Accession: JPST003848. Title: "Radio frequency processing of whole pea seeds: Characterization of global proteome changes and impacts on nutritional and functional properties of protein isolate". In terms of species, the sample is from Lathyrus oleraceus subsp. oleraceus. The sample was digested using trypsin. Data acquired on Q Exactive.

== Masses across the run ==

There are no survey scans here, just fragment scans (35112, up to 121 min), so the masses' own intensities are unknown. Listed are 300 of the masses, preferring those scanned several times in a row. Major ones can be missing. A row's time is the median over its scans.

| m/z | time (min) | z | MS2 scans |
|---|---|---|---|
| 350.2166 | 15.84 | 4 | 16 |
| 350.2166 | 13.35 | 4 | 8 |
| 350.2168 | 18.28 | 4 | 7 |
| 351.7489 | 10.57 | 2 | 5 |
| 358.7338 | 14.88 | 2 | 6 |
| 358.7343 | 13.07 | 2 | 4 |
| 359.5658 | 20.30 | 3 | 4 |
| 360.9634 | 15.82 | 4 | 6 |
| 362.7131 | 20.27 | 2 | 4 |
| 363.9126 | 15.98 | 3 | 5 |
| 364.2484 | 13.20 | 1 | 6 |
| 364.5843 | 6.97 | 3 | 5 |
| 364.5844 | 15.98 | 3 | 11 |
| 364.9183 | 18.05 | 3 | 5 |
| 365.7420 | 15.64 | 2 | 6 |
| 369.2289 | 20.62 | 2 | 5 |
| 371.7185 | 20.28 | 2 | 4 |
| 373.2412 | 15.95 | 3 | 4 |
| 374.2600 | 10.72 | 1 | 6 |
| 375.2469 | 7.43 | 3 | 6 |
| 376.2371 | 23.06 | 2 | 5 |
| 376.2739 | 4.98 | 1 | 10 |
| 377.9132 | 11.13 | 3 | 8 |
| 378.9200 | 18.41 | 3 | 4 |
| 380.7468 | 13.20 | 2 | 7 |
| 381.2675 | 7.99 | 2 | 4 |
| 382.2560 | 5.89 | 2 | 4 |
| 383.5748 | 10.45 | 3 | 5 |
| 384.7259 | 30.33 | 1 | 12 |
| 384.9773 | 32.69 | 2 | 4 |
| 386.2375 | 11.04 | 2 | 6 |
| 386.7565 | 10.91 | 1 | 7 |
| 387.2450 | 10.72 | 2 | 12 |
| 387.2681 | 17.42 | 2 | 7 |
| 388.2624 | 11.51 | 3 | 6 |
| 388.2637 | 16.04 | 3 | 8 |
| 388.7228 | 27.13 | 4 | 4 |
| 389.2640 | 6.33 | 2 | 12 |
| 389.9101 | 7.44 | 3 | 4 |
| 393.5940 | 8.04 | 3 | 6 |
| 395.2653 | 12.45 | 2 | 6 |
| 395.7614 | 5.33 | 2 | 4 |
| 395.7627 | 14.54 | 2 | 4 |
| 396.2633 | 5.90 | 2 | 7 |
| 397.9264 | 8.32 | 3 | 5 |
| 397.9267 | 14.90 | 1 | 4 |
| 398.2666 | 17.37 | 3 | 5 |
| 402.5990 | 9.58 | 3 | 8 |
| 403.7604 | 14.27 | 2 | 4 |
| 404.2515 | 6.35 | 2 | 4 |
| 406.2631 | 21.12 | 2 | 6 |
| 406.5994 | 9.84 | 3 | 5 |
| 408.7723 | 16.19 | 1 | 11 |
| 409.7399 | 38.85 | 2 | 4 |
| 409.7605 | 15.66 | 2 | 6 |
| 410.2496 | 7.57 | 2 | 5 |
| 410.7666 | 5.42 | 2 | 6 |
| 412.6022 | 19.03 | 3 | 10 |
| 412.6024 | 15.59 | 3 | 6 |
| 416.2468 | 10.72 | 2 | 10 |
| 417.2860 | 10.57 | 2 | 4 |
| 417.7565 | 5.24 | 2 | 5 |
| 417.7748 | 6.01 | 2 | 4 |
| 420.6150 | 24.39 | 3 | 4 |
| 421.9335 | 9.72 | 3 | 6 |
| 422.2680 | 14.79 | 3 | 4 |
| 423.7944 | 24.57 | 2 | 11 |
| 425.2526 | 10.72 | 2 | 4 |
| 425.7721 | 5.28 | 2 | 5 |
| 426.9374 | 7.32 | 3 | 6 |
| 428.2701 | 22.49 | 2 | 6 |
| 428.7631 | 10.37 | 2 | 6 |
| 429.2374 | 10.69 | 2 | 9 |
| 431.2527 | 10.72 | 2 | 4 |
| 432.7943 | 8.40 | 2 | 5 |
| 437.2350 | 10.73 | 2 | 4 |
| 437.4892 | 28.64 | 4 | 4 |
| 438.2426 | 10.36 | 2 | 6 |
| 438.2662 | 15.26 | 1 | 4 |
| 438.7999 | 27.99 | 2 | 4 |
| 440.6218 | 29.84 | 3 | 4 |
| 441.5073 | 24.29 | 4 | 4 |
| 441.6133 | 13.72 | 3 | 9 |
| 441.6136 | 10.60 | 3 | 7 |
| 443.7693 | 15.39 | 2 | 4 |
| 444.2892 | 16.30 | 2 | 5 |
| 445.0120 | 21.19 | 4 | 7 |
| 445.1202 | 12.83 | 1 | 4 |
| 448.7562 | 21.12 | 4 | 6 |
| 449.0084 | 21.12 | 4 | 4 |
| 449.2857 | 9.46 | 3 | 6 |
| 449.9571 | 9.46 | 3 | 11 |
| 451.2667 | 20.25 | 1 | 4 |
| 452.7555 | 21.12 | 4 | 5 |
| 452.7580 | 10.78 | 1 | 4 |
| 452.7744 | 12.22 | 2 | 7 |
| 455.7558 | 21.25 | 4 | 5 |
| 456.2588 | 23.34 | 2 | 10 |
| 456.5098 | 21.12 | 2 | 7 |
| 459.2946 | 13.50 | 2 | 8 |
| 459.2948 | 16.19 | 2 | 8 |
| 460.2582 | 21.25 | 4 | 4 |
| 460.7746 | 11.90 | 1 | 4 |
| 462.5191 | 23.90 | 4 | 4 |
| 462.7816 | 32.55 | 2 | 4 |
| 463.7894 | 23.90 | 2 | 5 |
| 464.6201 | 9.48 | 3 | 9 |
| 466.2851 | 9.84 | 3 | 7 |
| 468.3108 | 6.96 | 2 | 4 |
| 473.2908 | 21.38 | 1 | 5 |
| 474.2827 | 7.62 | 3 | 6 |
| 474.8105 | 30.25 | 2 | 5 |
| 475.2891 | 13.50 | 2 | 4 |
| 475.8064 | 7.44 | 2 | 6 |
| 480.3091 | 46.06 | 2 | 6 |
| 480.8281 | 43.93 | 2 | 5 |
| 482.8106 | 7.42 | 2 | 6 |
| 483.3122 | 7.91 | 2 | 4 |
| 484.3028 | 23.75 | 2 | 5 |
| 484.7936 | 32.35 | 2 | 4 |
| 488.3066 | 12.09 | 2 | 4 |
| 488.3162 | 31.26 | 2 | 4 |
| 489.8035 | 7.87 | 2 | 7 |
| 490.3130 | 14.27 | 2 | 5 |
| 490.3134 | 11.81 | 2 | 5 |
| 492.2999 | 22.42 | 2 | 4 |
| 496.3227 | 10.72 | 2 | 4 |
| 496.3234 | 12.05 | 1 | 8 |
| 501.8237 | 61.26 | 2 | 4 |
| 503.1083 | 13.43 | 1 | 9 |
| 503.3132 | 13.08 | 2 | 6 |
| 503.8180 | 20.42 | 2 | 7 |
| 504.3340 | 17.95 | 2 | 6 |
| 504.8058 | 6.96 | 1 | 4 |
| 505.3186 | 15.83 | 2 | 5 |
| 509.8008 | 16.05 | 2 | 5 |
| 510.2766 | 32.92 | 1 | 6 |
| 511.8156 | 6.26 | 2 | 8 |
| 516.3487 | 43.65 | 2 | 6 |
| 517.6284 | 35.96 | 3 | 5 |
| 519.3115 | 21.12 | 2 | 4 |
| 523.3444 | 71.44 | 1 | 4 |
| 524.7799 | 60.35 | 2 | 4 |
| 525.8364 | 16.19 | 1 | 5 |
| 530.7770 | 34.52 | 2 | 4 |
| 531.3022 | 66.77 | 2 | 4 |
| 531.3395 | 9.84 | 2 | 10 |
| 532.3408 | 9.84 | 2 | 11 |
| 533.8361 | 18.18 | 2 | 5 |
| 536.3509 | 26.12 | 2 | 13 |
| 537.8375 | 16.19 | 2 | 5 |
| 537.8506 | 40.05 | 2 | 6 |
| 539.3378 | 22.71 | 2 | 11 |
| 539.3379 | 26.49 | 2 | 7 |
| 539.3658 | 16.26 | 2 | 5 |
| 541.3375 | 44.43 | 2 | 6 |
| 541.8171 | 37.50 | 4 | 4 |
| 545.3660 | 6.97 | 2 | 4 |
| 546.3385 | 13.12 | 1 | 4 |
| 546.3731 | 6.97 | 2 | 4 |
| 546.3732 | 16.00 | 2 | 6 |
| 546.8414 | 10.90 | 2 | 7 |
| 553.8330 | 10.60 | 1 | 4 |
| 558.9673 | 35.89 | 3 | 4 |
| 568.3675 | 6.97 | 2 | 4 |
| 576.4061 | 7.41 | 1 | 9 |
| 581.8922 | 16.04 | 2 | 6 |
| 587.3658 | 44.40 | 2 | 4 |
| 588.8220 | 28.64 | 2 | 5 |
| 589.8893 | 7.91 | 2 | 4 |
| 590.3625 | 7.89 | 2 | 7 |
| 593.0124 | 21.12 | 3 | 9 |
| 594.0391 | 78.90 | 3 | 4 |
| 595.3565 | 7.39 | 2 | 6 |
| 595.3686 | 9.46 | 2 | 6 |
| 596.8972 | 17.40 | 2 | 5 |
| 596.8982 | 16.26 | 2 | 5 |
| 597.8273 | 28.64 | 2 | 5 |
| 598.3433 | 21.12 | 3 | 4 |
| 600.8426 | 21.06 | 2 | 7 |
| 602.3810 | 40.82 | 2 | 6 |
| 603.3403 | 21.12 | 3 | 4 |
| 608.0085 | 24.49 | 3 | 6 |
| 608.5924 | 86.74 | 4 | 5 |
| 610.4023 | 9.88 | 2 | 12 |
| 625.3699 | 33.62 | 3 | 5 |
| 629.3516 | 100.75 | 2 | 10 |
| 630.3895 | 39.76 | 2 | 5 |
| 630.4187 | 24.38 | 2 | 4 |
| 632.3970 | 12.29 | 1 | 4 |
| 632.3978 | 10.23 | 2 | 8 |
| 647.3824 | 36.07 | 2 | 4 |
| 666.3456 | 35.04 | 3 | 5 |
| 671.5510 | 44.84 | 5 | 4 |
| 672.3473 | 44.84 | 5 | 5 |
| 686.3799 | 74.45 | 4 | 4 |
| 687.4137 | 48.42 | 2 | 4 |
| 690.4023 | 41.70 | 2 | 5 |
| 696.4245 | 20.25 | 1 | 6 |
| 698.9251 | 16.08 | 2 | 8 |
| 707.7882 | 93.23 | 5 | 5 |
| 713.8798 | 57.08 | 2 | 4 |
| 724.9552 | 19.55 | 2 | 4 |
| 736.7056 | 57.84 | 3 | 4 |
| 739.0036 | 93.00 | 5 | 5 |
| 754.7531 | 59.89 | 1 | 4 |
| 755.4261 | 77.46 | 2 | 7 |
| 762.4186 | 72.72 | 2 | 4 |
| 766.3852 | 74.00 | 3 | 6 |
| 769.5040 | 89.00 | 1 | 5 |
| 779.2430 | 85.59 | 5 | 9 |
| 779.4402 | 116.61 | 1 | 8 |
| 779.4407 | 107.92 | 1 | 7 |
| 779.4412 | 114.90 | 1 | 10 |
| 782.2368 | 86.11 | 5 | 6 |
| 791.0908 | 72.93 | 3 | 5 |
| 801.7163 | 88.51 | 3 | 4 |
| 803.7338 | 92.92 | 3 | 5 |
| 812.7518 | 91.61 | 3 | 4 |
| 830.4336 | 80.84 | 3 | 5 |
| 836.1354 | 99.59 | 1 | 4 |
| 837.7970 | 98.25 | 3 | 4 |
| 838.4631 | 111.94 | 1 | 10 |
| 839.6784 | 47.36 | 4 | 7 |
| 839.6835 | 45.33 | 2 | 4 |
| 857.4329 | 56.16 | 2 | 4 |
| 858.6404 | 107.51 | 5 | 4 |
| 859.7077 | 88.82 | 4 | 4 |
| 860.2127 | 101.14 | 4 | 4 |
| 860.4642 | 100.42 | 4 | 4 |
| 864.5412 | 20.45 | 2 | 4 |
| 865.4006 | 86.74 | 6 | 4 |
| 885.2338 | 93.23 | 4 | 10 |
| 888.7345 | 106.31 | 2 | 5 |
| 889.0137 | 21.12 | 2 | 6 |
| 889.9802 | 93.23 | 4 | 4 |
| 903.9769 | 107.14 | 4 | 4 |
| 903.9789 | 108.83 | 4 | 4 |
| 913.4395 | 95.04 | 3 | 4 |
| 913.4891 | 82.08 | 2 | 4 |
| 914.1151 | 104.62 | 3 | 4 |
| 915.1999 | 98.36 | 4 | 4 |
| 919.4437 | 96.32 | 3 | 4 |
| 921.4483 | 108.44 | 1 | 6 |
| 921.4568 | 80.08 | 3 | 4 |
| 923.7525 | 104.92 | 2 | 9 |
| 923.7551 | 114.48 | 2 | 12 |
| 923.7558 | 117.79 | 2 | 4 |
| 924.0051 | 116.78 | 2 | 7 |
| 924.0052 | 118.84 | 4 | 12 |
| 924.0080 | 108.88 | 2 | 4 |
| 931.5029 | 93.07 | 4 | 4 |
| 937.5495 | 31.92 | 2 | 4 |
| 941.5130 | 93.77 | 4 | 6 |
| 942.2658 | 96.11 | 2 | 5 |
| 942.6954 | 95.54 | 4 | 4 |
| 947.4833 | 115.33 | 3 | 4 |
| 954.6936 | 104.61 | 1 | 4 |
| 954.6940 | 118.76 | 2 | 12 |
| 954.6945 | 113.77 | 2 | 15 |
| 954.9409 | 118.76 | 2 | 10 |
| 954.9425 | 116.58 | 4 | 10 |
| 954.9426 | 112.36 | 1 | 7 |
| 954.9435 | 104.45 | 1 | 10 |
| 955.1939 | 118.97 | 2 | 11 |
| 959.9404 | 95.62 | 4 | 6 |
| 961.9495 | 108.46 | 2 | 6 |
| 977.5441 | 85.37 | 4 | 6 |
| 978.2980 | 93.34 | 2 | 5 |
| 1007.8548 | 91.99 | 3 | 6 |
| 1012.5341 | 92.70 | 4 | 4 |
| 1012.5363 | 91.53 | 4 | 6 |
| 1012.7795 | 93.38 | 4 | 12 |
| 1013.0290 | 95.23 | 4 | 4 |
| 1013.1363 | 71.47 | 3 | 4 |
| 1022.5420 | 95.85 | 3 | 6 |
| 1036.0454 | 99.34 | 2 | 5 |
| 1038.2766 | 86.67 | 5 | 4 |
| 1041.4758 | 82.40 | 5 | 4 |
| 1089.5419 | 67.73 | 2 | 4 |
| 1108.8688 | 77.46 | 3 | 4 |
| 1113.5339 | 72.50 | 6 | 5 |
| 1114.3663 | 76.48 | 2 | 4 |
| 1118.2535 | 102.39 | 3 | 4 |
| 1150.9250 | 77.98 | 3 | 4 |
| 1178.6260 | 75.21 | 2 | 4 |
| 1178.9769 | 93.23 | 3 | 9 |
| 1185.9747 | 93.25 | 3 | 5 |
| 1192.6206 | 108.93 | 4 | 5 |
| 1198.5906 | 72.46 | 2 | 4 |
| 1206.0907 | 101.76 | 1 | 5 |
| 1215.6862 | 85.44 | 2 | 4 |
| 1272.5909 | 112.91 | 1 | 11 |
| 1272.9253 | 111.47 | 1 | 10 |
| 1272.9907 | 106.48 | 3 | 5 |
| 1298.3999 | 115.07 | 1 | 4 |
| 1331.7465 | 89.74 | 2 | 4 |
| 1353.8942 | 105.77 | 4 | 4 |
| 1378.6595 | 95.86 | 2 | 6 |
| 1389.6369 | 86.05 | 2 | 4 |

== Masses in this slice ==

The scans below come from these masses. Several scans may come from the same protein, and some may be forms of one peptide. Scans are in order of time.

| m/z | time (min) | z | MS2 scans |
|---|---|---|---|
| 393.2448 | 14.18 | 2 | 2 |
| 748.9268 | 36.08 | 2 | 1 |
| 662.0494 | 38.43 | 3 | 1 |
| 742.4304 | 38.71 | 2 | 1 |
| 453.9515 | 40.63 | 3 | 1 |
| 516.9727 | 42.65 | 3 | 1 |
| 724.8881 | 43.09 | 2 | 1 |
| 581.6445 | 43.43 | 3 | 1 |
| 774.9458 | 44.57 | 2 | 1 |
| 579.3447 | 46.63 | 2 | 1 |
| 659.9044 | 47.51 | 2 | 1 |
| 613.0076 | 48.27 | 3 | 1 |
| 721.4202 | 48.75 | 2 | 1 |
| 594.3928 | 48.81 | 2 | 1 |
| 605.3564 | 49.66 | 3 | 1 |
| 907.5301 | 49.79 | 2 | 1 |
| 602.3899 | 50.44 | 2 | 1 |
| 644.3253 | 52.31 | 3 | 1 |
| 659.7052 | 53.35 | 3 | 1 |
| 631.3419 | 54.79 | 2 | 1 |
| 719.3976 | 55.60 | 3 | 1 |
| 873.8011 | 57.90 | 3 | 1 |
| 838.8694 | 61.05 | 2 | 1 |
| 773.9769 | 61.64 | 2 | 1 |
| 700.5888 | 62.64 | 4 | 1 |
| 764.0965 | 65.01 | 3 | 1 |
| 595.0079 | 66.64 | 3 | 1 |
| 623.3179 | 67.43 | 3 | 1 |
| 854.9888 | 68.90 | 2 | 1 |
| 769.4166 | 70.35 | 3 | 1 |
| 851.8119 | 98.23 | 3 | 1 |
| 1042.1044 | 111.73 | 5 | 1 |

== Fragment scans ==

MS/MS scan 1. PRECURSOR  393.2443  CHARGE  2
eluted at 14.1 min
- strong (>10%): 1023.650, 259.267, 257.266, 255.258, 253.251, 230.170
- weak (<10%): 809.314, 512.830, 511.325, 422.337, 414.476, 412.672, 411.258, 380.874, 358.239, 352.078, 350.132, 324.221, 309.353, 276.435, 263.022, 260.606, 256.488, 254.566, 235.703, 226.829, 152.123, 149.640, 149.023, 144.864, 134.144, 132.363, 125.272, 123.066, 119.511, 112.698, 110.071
Fragment ions: none
Best hit: unidentified

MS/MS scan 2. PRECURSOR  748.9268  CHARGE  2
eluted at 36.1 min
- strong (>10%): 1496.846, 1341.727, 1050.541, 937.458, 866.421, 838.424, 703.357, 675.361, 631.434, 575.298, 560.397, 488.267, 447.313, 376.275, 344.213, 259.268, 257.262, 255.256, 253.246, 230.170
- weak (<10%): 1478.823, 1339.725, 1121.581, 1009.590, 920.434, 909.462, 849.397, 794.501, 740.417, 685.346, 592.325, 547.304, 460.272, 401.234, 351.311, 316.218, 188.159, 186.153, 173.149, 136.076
Fragment ions:
376.275: y1
447.313: y2
560.397: y3
631.434: y4
794.501: y5
1009.590: y7
344.213: b1
401.234: b2
488.267: b3
575.298: b4
703.357: b5
866.421: b6
937.458: b7
1050.541: b8
1121.581: b9
685.346: b5-H2O
849.397: b6-NH3
920.434: b7-NH3
316.218: a1
460.272: a3
547.304: a4
675.361: a5
838.424: a6
909.462: a7
740.417: precursor-NH3^2
1496.846: precursor
136.076: imm. Y
230.170: tag ion
Best hit: (tmt)-NGSSQYAIAK(tmt), 0.99

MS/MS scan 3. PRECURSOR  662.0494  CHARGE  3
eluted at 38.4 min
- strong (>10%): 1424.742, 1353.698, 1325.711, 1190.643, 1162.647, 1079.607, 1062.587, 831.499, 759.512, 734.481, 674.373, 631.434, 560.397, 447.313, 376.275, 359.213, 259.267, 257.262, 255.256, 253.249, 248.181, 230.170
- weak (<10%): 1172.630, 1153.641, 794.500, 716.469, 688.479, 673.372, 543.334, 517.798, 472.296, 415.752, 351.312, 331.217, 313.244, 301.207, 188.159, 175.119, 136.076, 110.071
Against scan 2, this peptide measures about 487.29 Da heavier. Recurring here: that scan's y1, y2, y3, y4 and y5. Shifted by that mass: scan 2's b1 to 831.499 (b3 here), b4 to 1062.587 (b6 here), b5 to 1190.643 (b7 here), b6 to 1353.698 (b8 here), b7 to 1424.742 (b9 here).
Fragment ions:
376.275: y1
447.313: y2
560.397: y3
631.434: y4
794.500: y5
1153.641: y9
359.213: b1
716.469: b2
831.499: b3
1062.587: b6
1190.643: b7
1353.698: b8
1424.742: b9
1172.630: b7-H2O
331.217: a1
688.479: a2
1162.647: a7
1325.711: a8
136.076: imm. Y
230.170: tag ion
Best hit: (tmt)-EK(tmt)N(deam)GSSQYAIAK(tmt), 0.99

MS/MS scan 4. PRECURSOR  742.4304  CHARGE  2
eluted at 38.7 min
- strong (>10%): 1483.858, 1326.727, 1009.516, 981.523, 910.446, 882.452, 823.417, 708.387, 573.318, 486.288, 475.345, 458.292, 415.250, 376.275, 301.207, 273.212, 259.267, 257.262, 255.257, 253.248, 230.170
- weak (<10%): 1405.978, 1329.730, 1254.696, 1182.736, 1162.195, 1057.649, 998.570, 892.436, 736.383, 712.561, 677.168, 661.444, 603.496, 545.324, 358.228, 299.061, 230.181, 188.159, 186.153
Fragment ions:
376.275: y1
475.345: y2
661.444: y4
998.570: y7
301.207: b1
358.228: b2
415.250: b3
486.288: b4
573.318: b5
736.383: b6
823.417: b7
910.446: b8
1009.516: b9
892.436: b8-H2O
273.212: a1
458.292: a4
545.324: a5
708.387: a6
882.452: a8
981.523: a9
1483.858: precursor
230.170: tag ion
Best hit: (tmt)-AGGASYSSVVK(tmt), 0.99

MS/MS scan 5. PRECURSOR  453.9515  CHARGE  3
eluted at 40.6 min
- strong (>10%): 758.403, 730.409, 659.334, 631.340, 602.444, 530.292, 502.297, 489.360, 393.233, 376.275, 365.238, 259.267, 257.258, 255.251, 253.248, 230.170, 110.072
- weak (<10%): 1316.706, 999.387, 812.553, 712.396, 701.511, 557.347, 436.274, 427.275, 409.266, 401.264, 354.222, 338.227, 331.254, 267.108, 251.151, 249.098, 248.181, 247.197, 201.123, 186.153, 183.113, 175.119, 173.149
Fragment ions:
376.275: y1
489.360: y2
602.444: y3
701.511: y4
393.233: b1
530.292: b2
659.334: b3
758.403: b4
365.238: a1
502.297: a2
631.340: a3
730.409: a4
249.098: internal HE-H2O
267.108: internal HE
110.072: imm. H
230.170: tag ion
Best hit: (tmt)-YHEVLLK(tmt), 0.50; alternatively (tmt)-YHEVIIK(tmt), 0.50
Leucine and isoleucine cannot be told apart here.

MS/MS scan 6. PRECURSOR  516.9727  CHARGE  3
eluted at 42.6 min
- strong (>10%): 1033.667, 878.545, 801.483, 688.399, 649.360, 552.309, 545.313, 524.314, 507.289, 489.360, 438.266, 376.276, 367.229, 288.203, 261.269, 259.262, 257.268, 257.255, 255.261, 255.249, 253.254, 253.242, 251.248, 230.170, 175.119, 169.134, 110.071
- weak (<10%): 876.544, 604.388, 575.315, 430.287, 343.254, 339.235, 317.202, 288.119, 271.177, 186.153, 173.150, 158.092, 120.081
Fragment ions:
175.119: y1
288.203: y2
575.315: y5
688.399: y6
801.483: y7
367.229: b1
438.266: b2
552.309: b3
649.360: b4
158.092: y1-NH3
271.177: y2-NH3
339.235: a1
524.314: a3
288.119: internal SAE
110.071: imm. H
230.170: tag ion
Best hit: (tmt)-HANPVLLSAEIR, 0.99

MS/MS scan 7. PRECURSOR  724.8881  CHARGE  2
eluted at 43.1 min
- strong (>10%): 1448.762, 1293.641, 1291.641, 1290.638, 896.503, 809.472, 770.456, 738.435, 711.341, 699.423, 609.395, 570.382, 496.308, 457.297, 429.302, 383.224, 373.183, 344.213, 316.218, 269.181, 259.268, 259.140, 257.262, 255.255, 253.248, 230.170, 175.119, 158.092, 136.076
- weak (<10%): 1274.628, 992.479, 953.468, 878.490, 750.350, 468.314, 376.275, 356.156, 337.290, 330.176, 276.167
Fragment ions: none
Best hit: none found

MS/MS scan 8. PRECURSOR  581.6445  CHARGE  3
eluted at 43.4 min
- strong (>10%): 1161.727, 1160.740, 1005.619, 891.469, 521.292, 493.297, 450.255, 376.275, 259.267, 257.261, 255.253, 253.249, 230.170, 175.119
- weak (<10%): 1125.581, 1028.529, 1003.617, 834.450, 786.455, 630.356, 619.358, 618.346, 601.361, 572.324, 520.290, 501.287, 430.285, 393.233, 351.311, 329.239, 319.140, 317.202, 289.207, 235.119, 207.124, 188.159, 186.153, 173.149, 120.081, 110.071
Fragment ions:
175.119: y1
630.356: y6
834.450: y8
891.469: y9
1028.529: y10
1125.581: y11
393.233: b1
450.255: b2
521.292: b3
618.346: b4
493.297: a3
319.140: internal GGFG
110.071: imm. H
120.081: imm. F
230.170: tag ion
Best hit: (tmt)-YGAPPHGGFGVGLER, 0.99

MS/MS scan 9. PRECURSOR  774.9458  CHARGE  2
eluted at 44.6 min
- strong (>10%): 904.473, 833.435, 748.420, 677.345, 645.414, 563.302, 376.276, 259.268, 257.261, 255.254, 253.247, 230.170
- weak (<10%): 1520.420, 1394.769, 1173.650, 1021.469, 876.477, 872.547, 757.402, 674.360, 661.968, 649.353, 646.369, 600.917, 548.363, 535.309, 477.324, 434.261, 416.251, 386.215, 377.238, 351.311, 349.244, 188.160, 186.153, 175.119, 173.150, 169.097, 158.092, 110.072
Fragment ions:
376.276: y1
477.324: y2
548.363: y3
645.414: y4
872.547: y7
377.238: b1
434.261: b2
563.302: b3
677.345: b4
833.435: b6
904.473: b7
416.251: b2-H2O
349.244: a1
535.309: a3
649.353: a4
876.477: a7
230.170: tag ion
Best hit: (tmt)-FGENVGAPATK(tmt), 0.99

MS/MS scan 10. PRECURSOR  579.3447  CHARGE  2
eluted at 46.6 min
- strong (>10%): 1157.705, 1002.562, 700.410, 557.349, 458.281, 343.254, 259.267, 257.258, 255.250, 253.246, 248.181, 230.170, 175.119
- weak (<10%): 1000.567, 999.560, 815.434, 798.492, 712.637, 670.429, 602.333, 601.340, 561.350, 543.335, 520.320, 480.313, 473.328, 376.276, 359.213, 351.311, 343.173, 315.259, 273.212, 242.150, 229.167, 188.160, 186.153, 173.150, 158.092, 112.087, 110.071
Fragment ions:
175.119: y1
601.340: y5
700.410: y6
815.434: y7
343.254: b1
458.281: b2
557.349: b3
670.429: b4
798.492: b5
158.092: y1-NH3
343.173: y3-NH3
315.259: a1
112.087: imm. R-NH3
230.170: tag ion
Best hit: (tmt)-IDVLQNAR, 0.99

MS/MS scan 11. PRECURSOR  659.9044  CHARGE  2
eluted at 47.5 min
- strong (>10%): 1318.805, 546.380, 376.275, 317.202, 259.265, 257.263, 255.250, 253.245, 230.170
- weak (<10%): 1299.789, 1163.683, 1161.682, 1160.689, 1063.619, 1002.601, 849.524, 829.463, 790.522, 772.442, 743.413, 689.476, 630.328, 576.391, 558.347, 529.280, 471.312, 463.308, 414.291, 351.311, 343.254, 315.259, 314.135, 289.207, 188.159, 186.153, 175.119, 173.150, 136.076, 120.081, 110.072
Fragment ions:
376.275: y1
463.308: y2
576.391: y3
689.476: y4
790.522: y5
1002.601: y7
317.202: b1
529.280: b3
630.328: b4
743.413: b5
289.207: a1
1318.805: precursor
230.170: tag ion
Best hit: (tmt)-SPDTILSK(tmt), 0.90

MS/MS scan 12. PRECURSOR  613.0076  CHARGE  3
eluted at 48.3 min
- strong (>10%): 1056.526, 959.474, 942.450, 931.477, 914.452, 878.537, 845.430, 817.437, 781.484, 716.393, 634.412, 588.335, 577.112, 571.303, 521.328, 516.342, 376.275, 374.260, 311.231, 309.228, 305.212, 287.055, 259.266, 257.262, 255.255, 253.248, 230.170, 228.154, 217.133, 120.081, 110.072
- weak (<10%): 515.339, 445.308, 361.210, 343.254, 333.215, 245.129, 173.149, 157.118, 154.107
Fragment ions: none
Best hit: unidentified

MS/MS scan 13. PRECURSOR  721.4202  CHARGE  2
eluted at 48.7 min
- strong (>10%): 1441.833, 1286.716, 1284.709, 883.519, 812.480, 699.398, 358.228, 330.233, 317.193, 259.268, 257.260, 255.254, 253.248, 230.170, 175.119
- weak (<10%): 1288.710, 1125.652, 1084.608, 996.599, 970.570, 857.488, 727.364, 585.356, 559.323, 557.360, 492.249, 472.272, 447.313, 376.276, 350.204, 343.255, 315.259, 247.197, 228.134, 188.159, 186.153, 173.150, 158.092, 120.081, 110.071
Fragment ions:
175.119: y1
317.193: y3
559.323: y5
857.488: y8
970.570: y9
1084.608: y10
358.228: b1
472.272: b2
585.356: b3
699.398: b4
812.480: b5
883.519: b6
996.599: b7
1125.652: b8
158.092: y1-NH3
330.233: a1
557.360: a3
1441.833: precursor
230.170: tag ion
Best hit: (tmt)-QNLNIALEAAR, 0.99

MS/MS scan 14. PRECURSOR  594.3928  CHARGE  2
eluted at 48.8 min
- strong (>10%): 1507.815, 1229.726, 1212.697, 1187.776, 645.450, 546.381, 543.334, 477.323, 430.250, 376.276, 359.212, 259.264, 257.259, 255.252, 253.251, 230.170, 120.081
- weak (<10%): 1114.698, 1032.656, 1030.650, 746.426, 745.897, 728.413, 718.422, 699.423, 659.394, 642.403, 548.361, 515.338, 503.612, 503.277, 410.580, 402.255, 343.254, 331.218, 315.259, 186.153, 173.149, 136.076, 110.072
Fragment ions:
376.276: y1
546.381: y3
645.450: y4
359.212: b1
430.250: b2
543.334: b3
642.403: b4
699.423: b5
331.218: a1
402.255: a2
515.338: a3
1187.776: precursor
230.170: tag ion
Best hit: (tmt)-EAIVGLK(tmt), 0.99

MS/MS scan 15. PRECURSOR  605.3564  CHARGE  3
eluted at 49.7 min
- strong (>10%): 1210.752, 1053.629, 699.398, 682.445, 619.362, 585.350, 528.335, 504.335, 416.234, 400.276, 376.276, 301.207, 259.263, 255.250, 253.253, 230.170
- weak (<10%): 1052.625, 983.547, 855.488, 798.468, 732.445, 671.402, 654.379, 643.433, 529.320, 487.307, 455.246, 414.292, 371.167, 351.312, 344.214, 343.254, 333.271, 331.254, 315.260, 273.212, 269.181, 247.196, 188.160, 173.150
Fragment ions:
376.276: y1
504.335: y2
619.362: y3
732.445: y4
301.207: b1
400.276: b2
528.335: b3
585.350: b4
699.398: b5
798.468: b6
855.488: b7
983.547: b8
487.307: y2-NH3
273.212: a1
671.402: a5
230.170: tag ion
Best hit: (tmt)-AVQGNVGQVLDQK(tmt), 0.99

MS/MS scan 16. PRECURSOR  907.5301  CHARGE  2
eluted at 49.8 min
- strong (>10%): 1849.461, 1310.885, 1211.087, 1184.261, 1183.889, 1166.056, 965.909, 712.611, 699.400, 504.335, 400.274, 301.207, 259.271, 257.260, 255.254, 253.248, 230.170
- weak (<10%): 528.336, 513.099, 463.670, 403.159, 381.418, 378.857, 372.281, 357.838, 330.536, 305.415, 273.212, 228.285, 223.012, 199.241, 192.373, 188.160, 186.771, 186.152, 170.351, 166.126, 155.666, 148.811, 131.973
Same neutral mass as scan 15, in a different charge state and at about the same time. Recurring here: scan 15's b1, b2, b3, b5 and y2.
Fragment ions:
504.335: y2
301.207: b1
400.274: b2
528.336: b3
699.400: b5
273.212: a1
372.281: a2
230.170: tag ion
Best hit: (tmt)-AVQGNVGQVLDQK(tmt), 0.90

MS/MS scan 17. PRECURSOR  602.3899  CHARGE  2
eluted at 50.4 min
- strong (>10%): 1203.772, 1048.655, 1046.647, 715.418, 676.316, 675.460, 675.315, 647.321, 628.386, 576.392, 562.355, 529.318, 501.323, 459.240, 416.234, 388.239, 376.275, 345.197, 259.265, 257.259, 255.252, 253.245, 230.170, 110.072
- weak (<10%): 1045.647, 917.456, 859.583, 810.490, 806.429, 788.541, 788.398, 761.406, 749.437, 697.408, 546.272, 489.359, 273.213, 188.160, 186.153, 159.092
Fragment ions:
376.275: y1
489.359: y2
576.392: y3
675.460: y4
788.541: y5
859.583: y6
345.197: b1
416.234: b2
529.318: b3
628.386: b4
715.418: b5
697.408: b5-H2O
810.490: b6-H2O
388.239: a2
501.323: a3
1203.772: precursor
230.170: tag ion
Best hit: (tmt)-DAIVSLK(tmt), 0.99

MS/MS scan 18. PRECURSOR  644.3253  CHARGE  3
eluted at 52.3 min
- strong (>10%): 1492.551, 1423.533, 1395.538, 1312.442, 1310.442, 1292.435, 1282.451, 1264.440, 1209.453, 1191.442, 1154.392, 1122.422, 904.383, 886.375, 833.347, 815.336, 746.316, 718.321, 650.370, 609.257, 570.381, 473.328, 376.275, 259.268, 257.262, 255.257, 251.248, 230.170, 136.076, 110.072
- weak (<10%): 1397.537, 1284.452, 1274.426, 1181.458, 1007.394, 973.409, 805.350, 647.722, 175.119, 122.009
Fragment ions: none
Best hit: unknown

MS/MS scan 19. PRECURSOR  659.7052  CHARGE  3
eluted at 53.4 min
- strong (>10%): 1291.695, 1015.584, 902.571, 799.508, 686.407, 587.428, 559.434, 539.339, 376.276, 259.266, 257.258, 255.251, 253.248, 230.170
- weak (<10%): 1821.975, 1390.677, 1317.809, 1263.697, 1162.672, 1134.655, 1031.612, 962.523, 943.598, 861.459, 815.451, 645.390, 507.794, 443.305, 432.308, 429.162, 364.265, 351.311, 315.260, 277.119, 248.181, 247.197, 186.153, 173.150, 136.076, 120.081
Fragment ions:
376.276: y1
539.339: y2
686.407: y3
815.451: y4
962.523: y5
1390.677: y9
587.428: b1
799.508: b3
1015.584: b5
1291.695: b7
559.434: a1
1263.697: a7
429.162: internal PDTD
120.081: imm. F
136.076: imm. Y
230.170: tag ion
Best hit: (tmt)-K(tmt)PDTDFEFYK(tmt), 0.99

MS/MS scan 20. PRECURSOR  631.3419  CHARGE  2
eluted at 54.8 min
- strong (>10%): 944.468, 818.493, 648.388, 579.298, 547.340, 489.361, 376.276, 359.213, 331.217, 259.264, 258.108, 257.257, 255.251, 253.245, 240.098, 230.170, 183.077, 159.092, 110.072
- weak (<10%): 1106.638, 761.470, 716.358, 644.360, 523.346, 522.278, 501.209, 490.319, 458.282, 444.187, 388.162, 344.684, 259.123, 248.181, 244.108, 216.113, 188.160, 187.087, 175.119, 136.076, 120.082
Fragment ions:
376.276: y1
490.319: y2
547.340: y3
648.388: y4
761.470: y5
818.493: y6
258.108: b3
444.187: b4
501.209: b5
183.077: b2-H2O
240.098: b3-H2O
388.162: internal SGWG
159.092: imm. W
230.170: tag ion
Best hit: (ac)-ASGWGITGNK(tmt), 0.99

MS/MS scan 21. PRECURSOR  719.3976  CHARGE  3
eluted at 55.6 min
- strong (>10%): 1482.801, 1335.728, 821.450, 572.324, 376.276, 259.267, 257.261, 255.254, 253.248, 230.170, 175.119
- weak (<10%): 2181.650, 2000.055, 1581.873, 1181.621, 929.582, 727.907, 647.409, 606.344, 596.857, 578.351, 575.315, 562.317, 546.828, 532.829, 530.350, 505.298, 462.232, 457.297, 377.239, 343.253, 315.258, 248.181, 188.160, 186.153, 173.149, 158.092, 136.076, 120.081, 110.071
Fragment ions:
175.119: y1
462.232: y4
575.315: y5
821.450: y7
343.253: b1
457.297: b2
572.324: b3
929.582: b4
546.828: b5^2
1335.728: b7
1482.801: b8
1581.873: b9
158.092: y1-NH3
315.258: a1
120.081: imm. F
136.076: imm. Y
230.170: tag ion
Best hit: (tmt)-LNDK(tmt)YQDFVIASER, 0.99

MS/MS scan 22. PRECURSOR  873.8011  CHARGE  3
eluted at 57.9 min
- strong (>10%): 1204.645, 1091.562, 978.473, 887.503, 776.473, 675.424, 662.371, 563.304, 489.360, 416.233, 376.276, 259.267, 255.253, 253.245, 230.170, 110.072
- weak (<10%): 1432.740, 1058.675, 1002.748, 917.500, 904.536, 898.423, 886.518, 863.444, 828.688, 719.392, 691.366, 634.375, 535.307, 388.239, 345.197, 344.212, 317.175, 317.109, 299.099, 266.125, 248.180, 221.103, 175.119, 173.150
Fragment ions:
376.276: y1
489.360: y2
675.424: y4
776.473: y5
904.536: y6
416.233: b2
563.304: b3
662.371: b4
719.392: b5
863.444: b7
978.473: b8
1091.562: b9
1204.645: b10
886.518: y6-H2O
887.503: y6-NH3
388.239: a2
535.307: a3
634.375: a4
266.125: internal HQ
317.109: internal GGSD
110.072: imm. H
230.170: tag ion
Best hit: (tmt)-GEFVGGSDIILNM(ox)HQTGELK(tmt), 0.99

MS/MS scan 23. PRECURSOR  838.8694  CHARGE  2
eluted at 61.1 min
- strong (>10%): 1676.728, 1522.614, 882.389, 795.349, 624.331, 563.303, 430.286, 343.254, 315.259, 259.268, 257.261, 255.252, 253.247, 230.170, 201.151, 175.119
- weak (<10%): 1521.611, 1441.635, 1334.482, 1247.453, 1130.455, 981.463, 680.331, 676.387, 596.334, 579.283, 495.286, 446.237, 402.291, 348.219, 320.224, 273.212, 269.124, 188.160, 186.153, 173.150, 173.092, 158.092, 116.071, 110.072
Fragment ions:
175.119: y1
446.237: y4
795.349: y7
1247.453: y11
1334.482: y12
343.254: b1
430.286: b2
579.283: b3
680.331: b4
882.389: b6
981.463: b7
1130.455: b8
158.092: y1-NH3
315.259: a1
402.291: a2
1676.728: precursor
230.170: tag ion
Best hit: [+229.1629]-LSC[+45.9877]TSDVC[+45.9877]TAAER, 0.90

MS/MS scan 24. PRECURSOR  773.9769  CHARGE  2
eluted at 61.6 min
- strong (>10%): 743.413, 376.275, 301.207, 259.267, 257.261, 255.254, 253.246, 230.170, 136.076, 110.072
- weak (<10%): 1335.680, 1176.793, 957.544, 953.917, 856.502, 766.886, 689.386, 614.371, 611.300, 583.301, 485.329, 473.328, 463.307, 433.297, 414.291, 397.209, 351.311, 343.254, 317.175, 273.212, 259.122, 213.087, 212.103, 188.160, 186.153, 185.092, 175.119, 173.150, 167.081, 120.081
Fragment ions:
376.275: y1
301.207: b1
414.291: b2
485.329: b3
614.371: b4
743.413: b5
856.502: b6
957.544: b7
273.212: a1
230.170: tag ion
Best hit: (tmt)-ALAEEITTLK(tmt), 0.90

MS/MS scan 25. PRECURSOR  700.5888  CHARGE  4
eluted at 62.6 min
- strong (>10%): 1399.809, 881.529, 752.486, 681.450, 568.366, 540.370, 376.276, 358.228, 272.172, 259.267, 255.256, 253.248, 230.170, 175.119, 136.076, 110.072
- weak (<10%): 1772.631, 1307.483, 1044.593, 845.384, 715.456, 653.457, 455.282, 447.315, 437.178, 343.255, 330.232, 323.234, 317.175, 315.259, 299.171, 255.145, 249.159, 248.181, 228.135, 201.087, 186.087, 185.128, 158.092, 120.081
Fragment ions:
175.119: y1
272.172: y2
358.228: b2
455.282: b3
568.366: b4
681.450: b5
752.486: b6
881.529: b7
1044.593: b8
158.092: y1-NH3
255.145: y2-NH3
330.232: a2
540.370: a4
653.457: a5
185.128: internal IA
186.087: internal GGA
201.087: internal AE
228.135: internal LGG
299.171: internal LGGA
110.072: imm. H
136.076: imm. Y
230.170: tag ion
Best hit: [+229.1629]-GAPIIAEYLGGAVNC[+45.9877]DAHHM[+15.9949]TDPR, 0.90

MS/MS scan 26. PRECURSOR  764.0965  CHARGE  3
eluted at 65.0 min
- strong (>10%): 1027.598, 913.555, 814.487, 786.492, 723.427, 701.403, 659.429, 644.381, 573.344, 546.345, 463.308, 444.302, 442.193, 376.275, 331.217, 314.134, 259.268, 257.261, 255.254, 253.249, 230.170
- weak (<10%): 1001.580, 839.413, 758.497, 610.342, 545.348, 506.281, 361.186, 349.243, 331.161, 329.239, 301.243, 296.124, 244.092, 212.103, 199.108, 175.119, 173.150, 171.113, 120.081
Fragment ions:
376.275: y1
463.308: y2
610.342: y3
723.427: y4
331.217: b1
444.302: b2
573.344: b3
644.381: b4
701.403: b5
814.487: b6
913.555: b7
1027.598: b8
546.345: y3-CH4SO
659.429: y4-CH4SO
758.497: y5-CH4SO
1001.580: y7-CH4SO
545.348: a3
786.492: a6
171.113: internal GI
199.108: internal PT
212.103: internal NP
244.092: internal DQ
296.124: internal PTD-H2O
314.134: internal PTD
442.193: internal PTDQ
230.170: tag ion
Best hit: (tmt)-TIEAGIVNPTDQVLM(ox)SK(tmt), 0.99

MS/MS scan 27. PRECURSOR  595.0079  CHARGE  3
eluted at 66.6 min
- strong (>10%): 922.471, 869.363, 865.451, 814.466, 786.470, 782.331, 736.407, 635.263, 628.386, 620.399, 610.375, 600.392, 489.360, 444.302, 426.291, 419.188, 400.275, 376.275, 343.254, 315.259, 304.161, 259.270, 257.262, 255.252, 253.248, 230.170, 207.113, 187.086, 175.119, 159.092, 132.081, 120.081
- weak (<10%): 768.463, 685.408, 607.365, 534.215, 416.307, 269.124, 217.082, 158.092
Fragment ions:
376.275: y1
489.360: y2
620.399: y3
343.254: b1
444.302: b2
607.365: b3
736.407: b4
865.451: b5
922.471: b6
426.291: b2-H2O
315.259: a1
416.307: a2
230.170: tag ion
Best hit: (tmt)-LTYEEGIQMLK(tmt), 0.99
Probable co-eluting peptide: (tmt)-ITPSWVSFTDDER (3+, m/z 594.64): y1 175.119, y2 304.161, y3 419.188, y4 534.215, b4 628.386, y5 635.263, y6 782.331, b5 814.466, y7 869.363

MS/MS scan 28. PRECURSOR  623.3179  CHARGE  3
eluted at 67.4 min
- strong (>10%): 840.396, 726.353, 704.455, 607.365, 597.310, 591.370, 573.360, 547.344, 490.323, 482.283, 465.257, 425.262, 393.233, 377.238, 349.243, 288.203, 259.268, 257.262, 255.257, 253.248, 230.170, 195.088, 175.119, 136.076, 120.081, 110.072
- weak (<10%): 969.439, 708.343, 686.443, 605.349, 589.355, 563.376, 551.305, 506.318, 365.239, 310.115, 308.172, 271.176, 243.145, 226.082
Fragment ions: none
Best hit: unassigned

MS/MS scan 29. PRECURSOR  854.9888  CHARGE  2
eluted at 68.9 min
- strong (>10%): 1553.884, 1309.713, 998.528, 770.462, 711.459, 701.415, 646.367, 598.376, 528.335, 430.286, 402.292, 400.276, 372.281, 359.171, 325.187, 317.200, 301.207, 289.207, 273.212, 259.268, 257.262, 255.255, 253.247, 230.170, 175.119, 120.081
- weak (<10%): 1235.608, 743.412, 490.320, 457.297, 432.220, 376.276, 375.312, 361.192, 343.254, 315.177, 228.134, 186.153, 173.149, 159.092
Fragment ions:
175.119: y1
432.220: y4
998.528: y9
1309.713: y12
301.207: b1
400.276: b2
598.376: b4
711.459: b5
273.212: a1
372.281: a2
325.187: internal PIN
230.170: tag ion
Best hit: (tmt)-AVPTLPINLEDAAR, 0.90

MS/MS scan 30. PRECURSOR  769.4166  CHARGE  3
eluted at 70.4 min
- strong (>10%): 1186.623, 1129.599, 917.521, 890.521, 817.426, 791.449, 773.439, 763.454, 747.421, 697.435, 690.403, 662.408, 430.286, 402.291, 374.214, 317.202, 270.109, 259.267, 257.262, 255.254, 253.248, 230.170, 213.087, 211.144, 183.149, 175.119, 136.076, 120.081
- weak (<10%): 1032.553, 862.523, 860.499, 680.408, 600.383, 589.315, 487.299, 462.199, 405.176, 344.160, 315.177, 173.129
Fragment ions:
175.119: y1
374.214: y3
487.299: y4
600.383: y5
697.435: y6
860.499: y7
917.521: y8
1032.553: y9
1129.599: y10
1186.623: y11
317.202: b1
430.286: b2
690.403: b4
791.449: b5
890.521: b6
680.408: y6-NH3
773.439: b5-H2O
402.291: a2
662.408: a4
763.454: a5
862.523: a6
183.149: internal LP-CO
211.144: internal LP
213.087: internal PD
270.109: internal GPD
136.076: imm. Y
230.170: tag ion
Best hit: (tmt)-SLPYTVTEGPDGYPLIQAR, 0.99

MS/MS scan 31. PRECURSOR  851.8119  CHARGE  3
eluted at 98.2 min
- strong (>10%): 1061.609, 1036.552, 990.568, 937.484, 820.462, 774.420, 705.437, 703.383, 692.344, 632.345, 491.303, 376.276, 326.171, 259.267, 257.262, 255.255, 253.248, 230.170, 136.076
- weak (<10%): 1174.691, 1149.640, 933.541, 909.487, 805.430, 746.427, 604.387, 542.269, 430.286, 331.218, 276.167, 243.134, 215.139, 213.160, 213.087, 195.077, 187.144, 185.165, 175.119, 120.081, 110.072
Fragment ions:
376.276: y1
491.303: y2
604.387: y3
705.437: y4
820.462: y5
933.541: y6
990.568: y7
1061.609: y8
1174.691: y9
331.218: b1
430.286: b2
632.345: b4
703.383: b5
774.420: b6
937.484: b7
1036.552: b8
1149.640: b9
746.427: a6
909.487: a7
185.165: internal VL-CO
187.144: internal TI-CO
213.160: internal VL
215.139: internal TI
243.134: internal LE
136.076: imm. Y
230.170: tag ion
Best hit: (tmt)-TVSDAAYVLETIAGIDTLDK(tmt), 0.99

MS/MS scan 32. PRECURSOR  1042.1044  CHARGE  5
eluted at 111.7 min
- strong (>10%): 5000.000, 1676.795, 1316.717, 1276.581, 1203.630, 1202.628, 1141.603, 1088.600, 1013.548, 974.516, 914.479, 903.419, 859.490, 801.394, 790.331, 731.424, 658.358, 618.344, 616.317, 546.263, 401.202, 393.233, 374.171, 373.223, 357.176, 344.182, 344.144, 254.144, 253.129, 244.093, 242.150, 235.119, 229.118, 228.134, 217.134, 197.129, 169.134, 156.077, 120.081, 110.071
Fragment ions: none
Best hit: unassigned

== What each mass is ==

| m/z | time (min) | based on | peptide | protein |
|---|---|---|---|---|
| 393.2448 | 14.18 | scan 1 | unlabelled | - |
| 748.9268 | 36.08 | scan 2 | (tmt)-NGSSQYAIAK(tmt) | Histone H1 (P08283) |
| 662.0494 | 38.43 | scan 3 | (tmt)-EK(tmt)N(deam)GSSQYAIAK(tmt) | Histone H1 (P08283) |
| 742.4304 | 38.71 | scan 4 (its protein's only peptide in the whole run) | (tmt)-AGGASYSSVVK(tmt) | Uncharacterized protein (A0A9D5B3X0) (rests on one peptide) |
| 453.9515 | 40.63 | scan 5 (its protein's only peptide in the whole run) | (tmt)-YHEVLLK(tmt) (I or L uncertain) | Transcription repressor (A0A9D4XY33) (rests on one peptide) |
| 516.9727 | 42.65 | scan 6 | (tmt)-HANPVLLSAEIR | Ig-like domain-containing protein (A0A9D4VYB9) |
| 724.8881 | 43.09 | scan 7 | unlabelled | - |
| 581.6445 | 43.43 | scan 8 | (tmt)-YGAPPHGGFGVGLER | aspartate--tRNA ligase (A0A9D4W273) |
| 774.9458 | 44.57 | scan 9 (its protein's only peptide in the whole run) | (tmt)-FGENVGAPATK(tmt) | Protein src2 (A0A9D5GYY8) (rests on one peptide) |
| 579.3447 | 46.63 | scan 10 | (tmt)-IDVLQNAR | Ig-like domain-containing protein (A0A9D4VYB9) |
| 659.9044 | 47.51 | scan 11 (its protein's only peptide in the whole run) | (tmt)-SPDTILSK(tmt) | Eukaryotic translation initiation factor 2 subunit beta (A0A9D4WTU4) (rests on one peptide) |
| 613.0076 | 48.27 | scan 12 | unlabelled | - |
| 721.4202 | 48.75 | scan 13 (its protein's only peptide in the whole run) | (tmt)-QNLNIALEAAR | Beta-D-xylosidase 7 (A0A9D5B6G5) (rests on one peptide) |
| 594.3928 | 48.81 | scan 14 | (tmt)-EAIVGLK(tmt) | a variant or close relative of Histone H1 (P08283) |
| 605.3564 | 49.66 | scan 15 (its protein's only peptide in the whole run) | (tmt)-AVQGNVGQVLDQK(tmt) | ABC transporter E member 2 (A0A9D5A1X5) (rests on one peptide) |
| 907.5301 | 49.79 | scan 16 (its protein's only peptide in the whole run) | (tmt)-AVQGNVGQVLDQK(tmt) | ABC transporter E member 2 (A0A9D5A1X5) (rests on one peptide) |
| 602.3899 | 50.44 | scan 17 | (tmt)-DAIVSLK(tmt) | Histone H1 (P08283) |
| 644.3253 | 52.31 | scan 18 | unlabelled | - |
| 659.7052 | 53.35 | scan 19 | (tmt)-K(tmt)PDTDFEFYK(tmt) | 26S proteasome regulatory subunit 6B homolog (A0A9D4WV34) |
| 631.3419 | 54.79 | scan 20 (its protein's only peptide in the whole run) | (ac)-ASGWGITGNK(tmt) | NADH dehydrogenase [ubiquinone] iron-sulfur protein 5-B (A0A9D5B086) (rests on one peptide) |
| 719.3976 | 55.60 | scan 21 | (tmt)-LNDK(tmt)YQDFVIASER | Ig-like domain-containing protein (A0A9D4VYB9) |
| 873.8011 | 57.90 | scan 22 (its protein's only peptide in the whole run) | (tmt)-GEFVGGSDIILNM(ox)HQTGELK(tmt) | Monothiol glutaredoxin-S15 (A0A9D4X3F2) (rests on one peptide) |
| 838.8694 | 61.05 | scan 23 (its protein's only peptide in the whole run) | [+229.1629]-LSC[+45.9877]TSDVC[+45.9877]TAAER | Endoplasmic reticulum transmembrane protein (A0A9D4YNS5) (rests on one peptide) |
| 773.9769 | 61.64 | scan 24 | (tmt)-ALAEEITTLK(tmt) | Endoplasmic reticulum transmembrane protein (A0A9D4VVB5) |
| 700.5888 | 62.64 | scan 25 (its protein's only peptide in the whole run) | [+229.1629]-GAPIIAEYLGGAVNC[+45.9877]DAHHM[+15.9949]TDPR | 3-oxoacyl-[acyl-carrier-protein] synthase I, chloroplastic (A0A9D4VL38) (rests on one peptide) |
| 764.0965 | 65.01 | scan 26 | (tmt)-TIEAGIVNPTDQVLM(ox)SK(tmt) | Endoplasmic reticulum transmembrane protein (A0A9D4VVB5) |
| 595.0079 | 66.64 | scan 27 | (tmt)-LTYEEGIQMLK(tmt) | aspartate--tRNA ligase (A0A9D4W273) |
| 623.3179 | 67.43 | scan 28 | unlabelled | - |
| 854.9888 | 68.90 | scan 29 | (tmt)-AVPTLPINLEDAAR | aspartate--tRNA ligase (A0A9D4W273) |
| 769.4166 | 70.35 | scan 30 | (tmt)-SLPYTVTEGPDGYPLIQAR | Ig-like domain-containing protein (A0A9D4VYB9) |
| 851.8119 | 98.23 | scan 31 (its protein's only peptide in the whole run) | (tmt)-TVSDAAYVLETIAGIDTLDK(tmt) | Amidase domain-containing protein (A0A9D4VKD1) (rests on one peptide) |
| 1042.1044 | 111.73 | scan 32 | unlabelled | - |

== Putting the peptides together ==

- Scans 2, 3, 14 and 17: 4 peptides of Histone H1 (P08283) or of its close relatives.
- Scans 6, 10, 21 and 30: 4 peptides of Ig-like domain-containing protein (KIW84_077127, A0A9D4VYB9). These scans cover residues 86-104, 252-259, 636-649 and 759-770 of its 849 residues.
- Scans 8, 27 and 29: 3 peptides of aspartate--tRNA ligase (KIW84_060721, A0A9D4W273). These scans cover residues 180-193, 383-393 and 498-512 of its 538 residues.
- Scans 24 and 26: 2 peptides of Endoplasmic reticulum transmembrane protein (KIW84_075447, A0A9D4VVB5). These scans cover residues 70-86 and 144-153 of its 213 residues.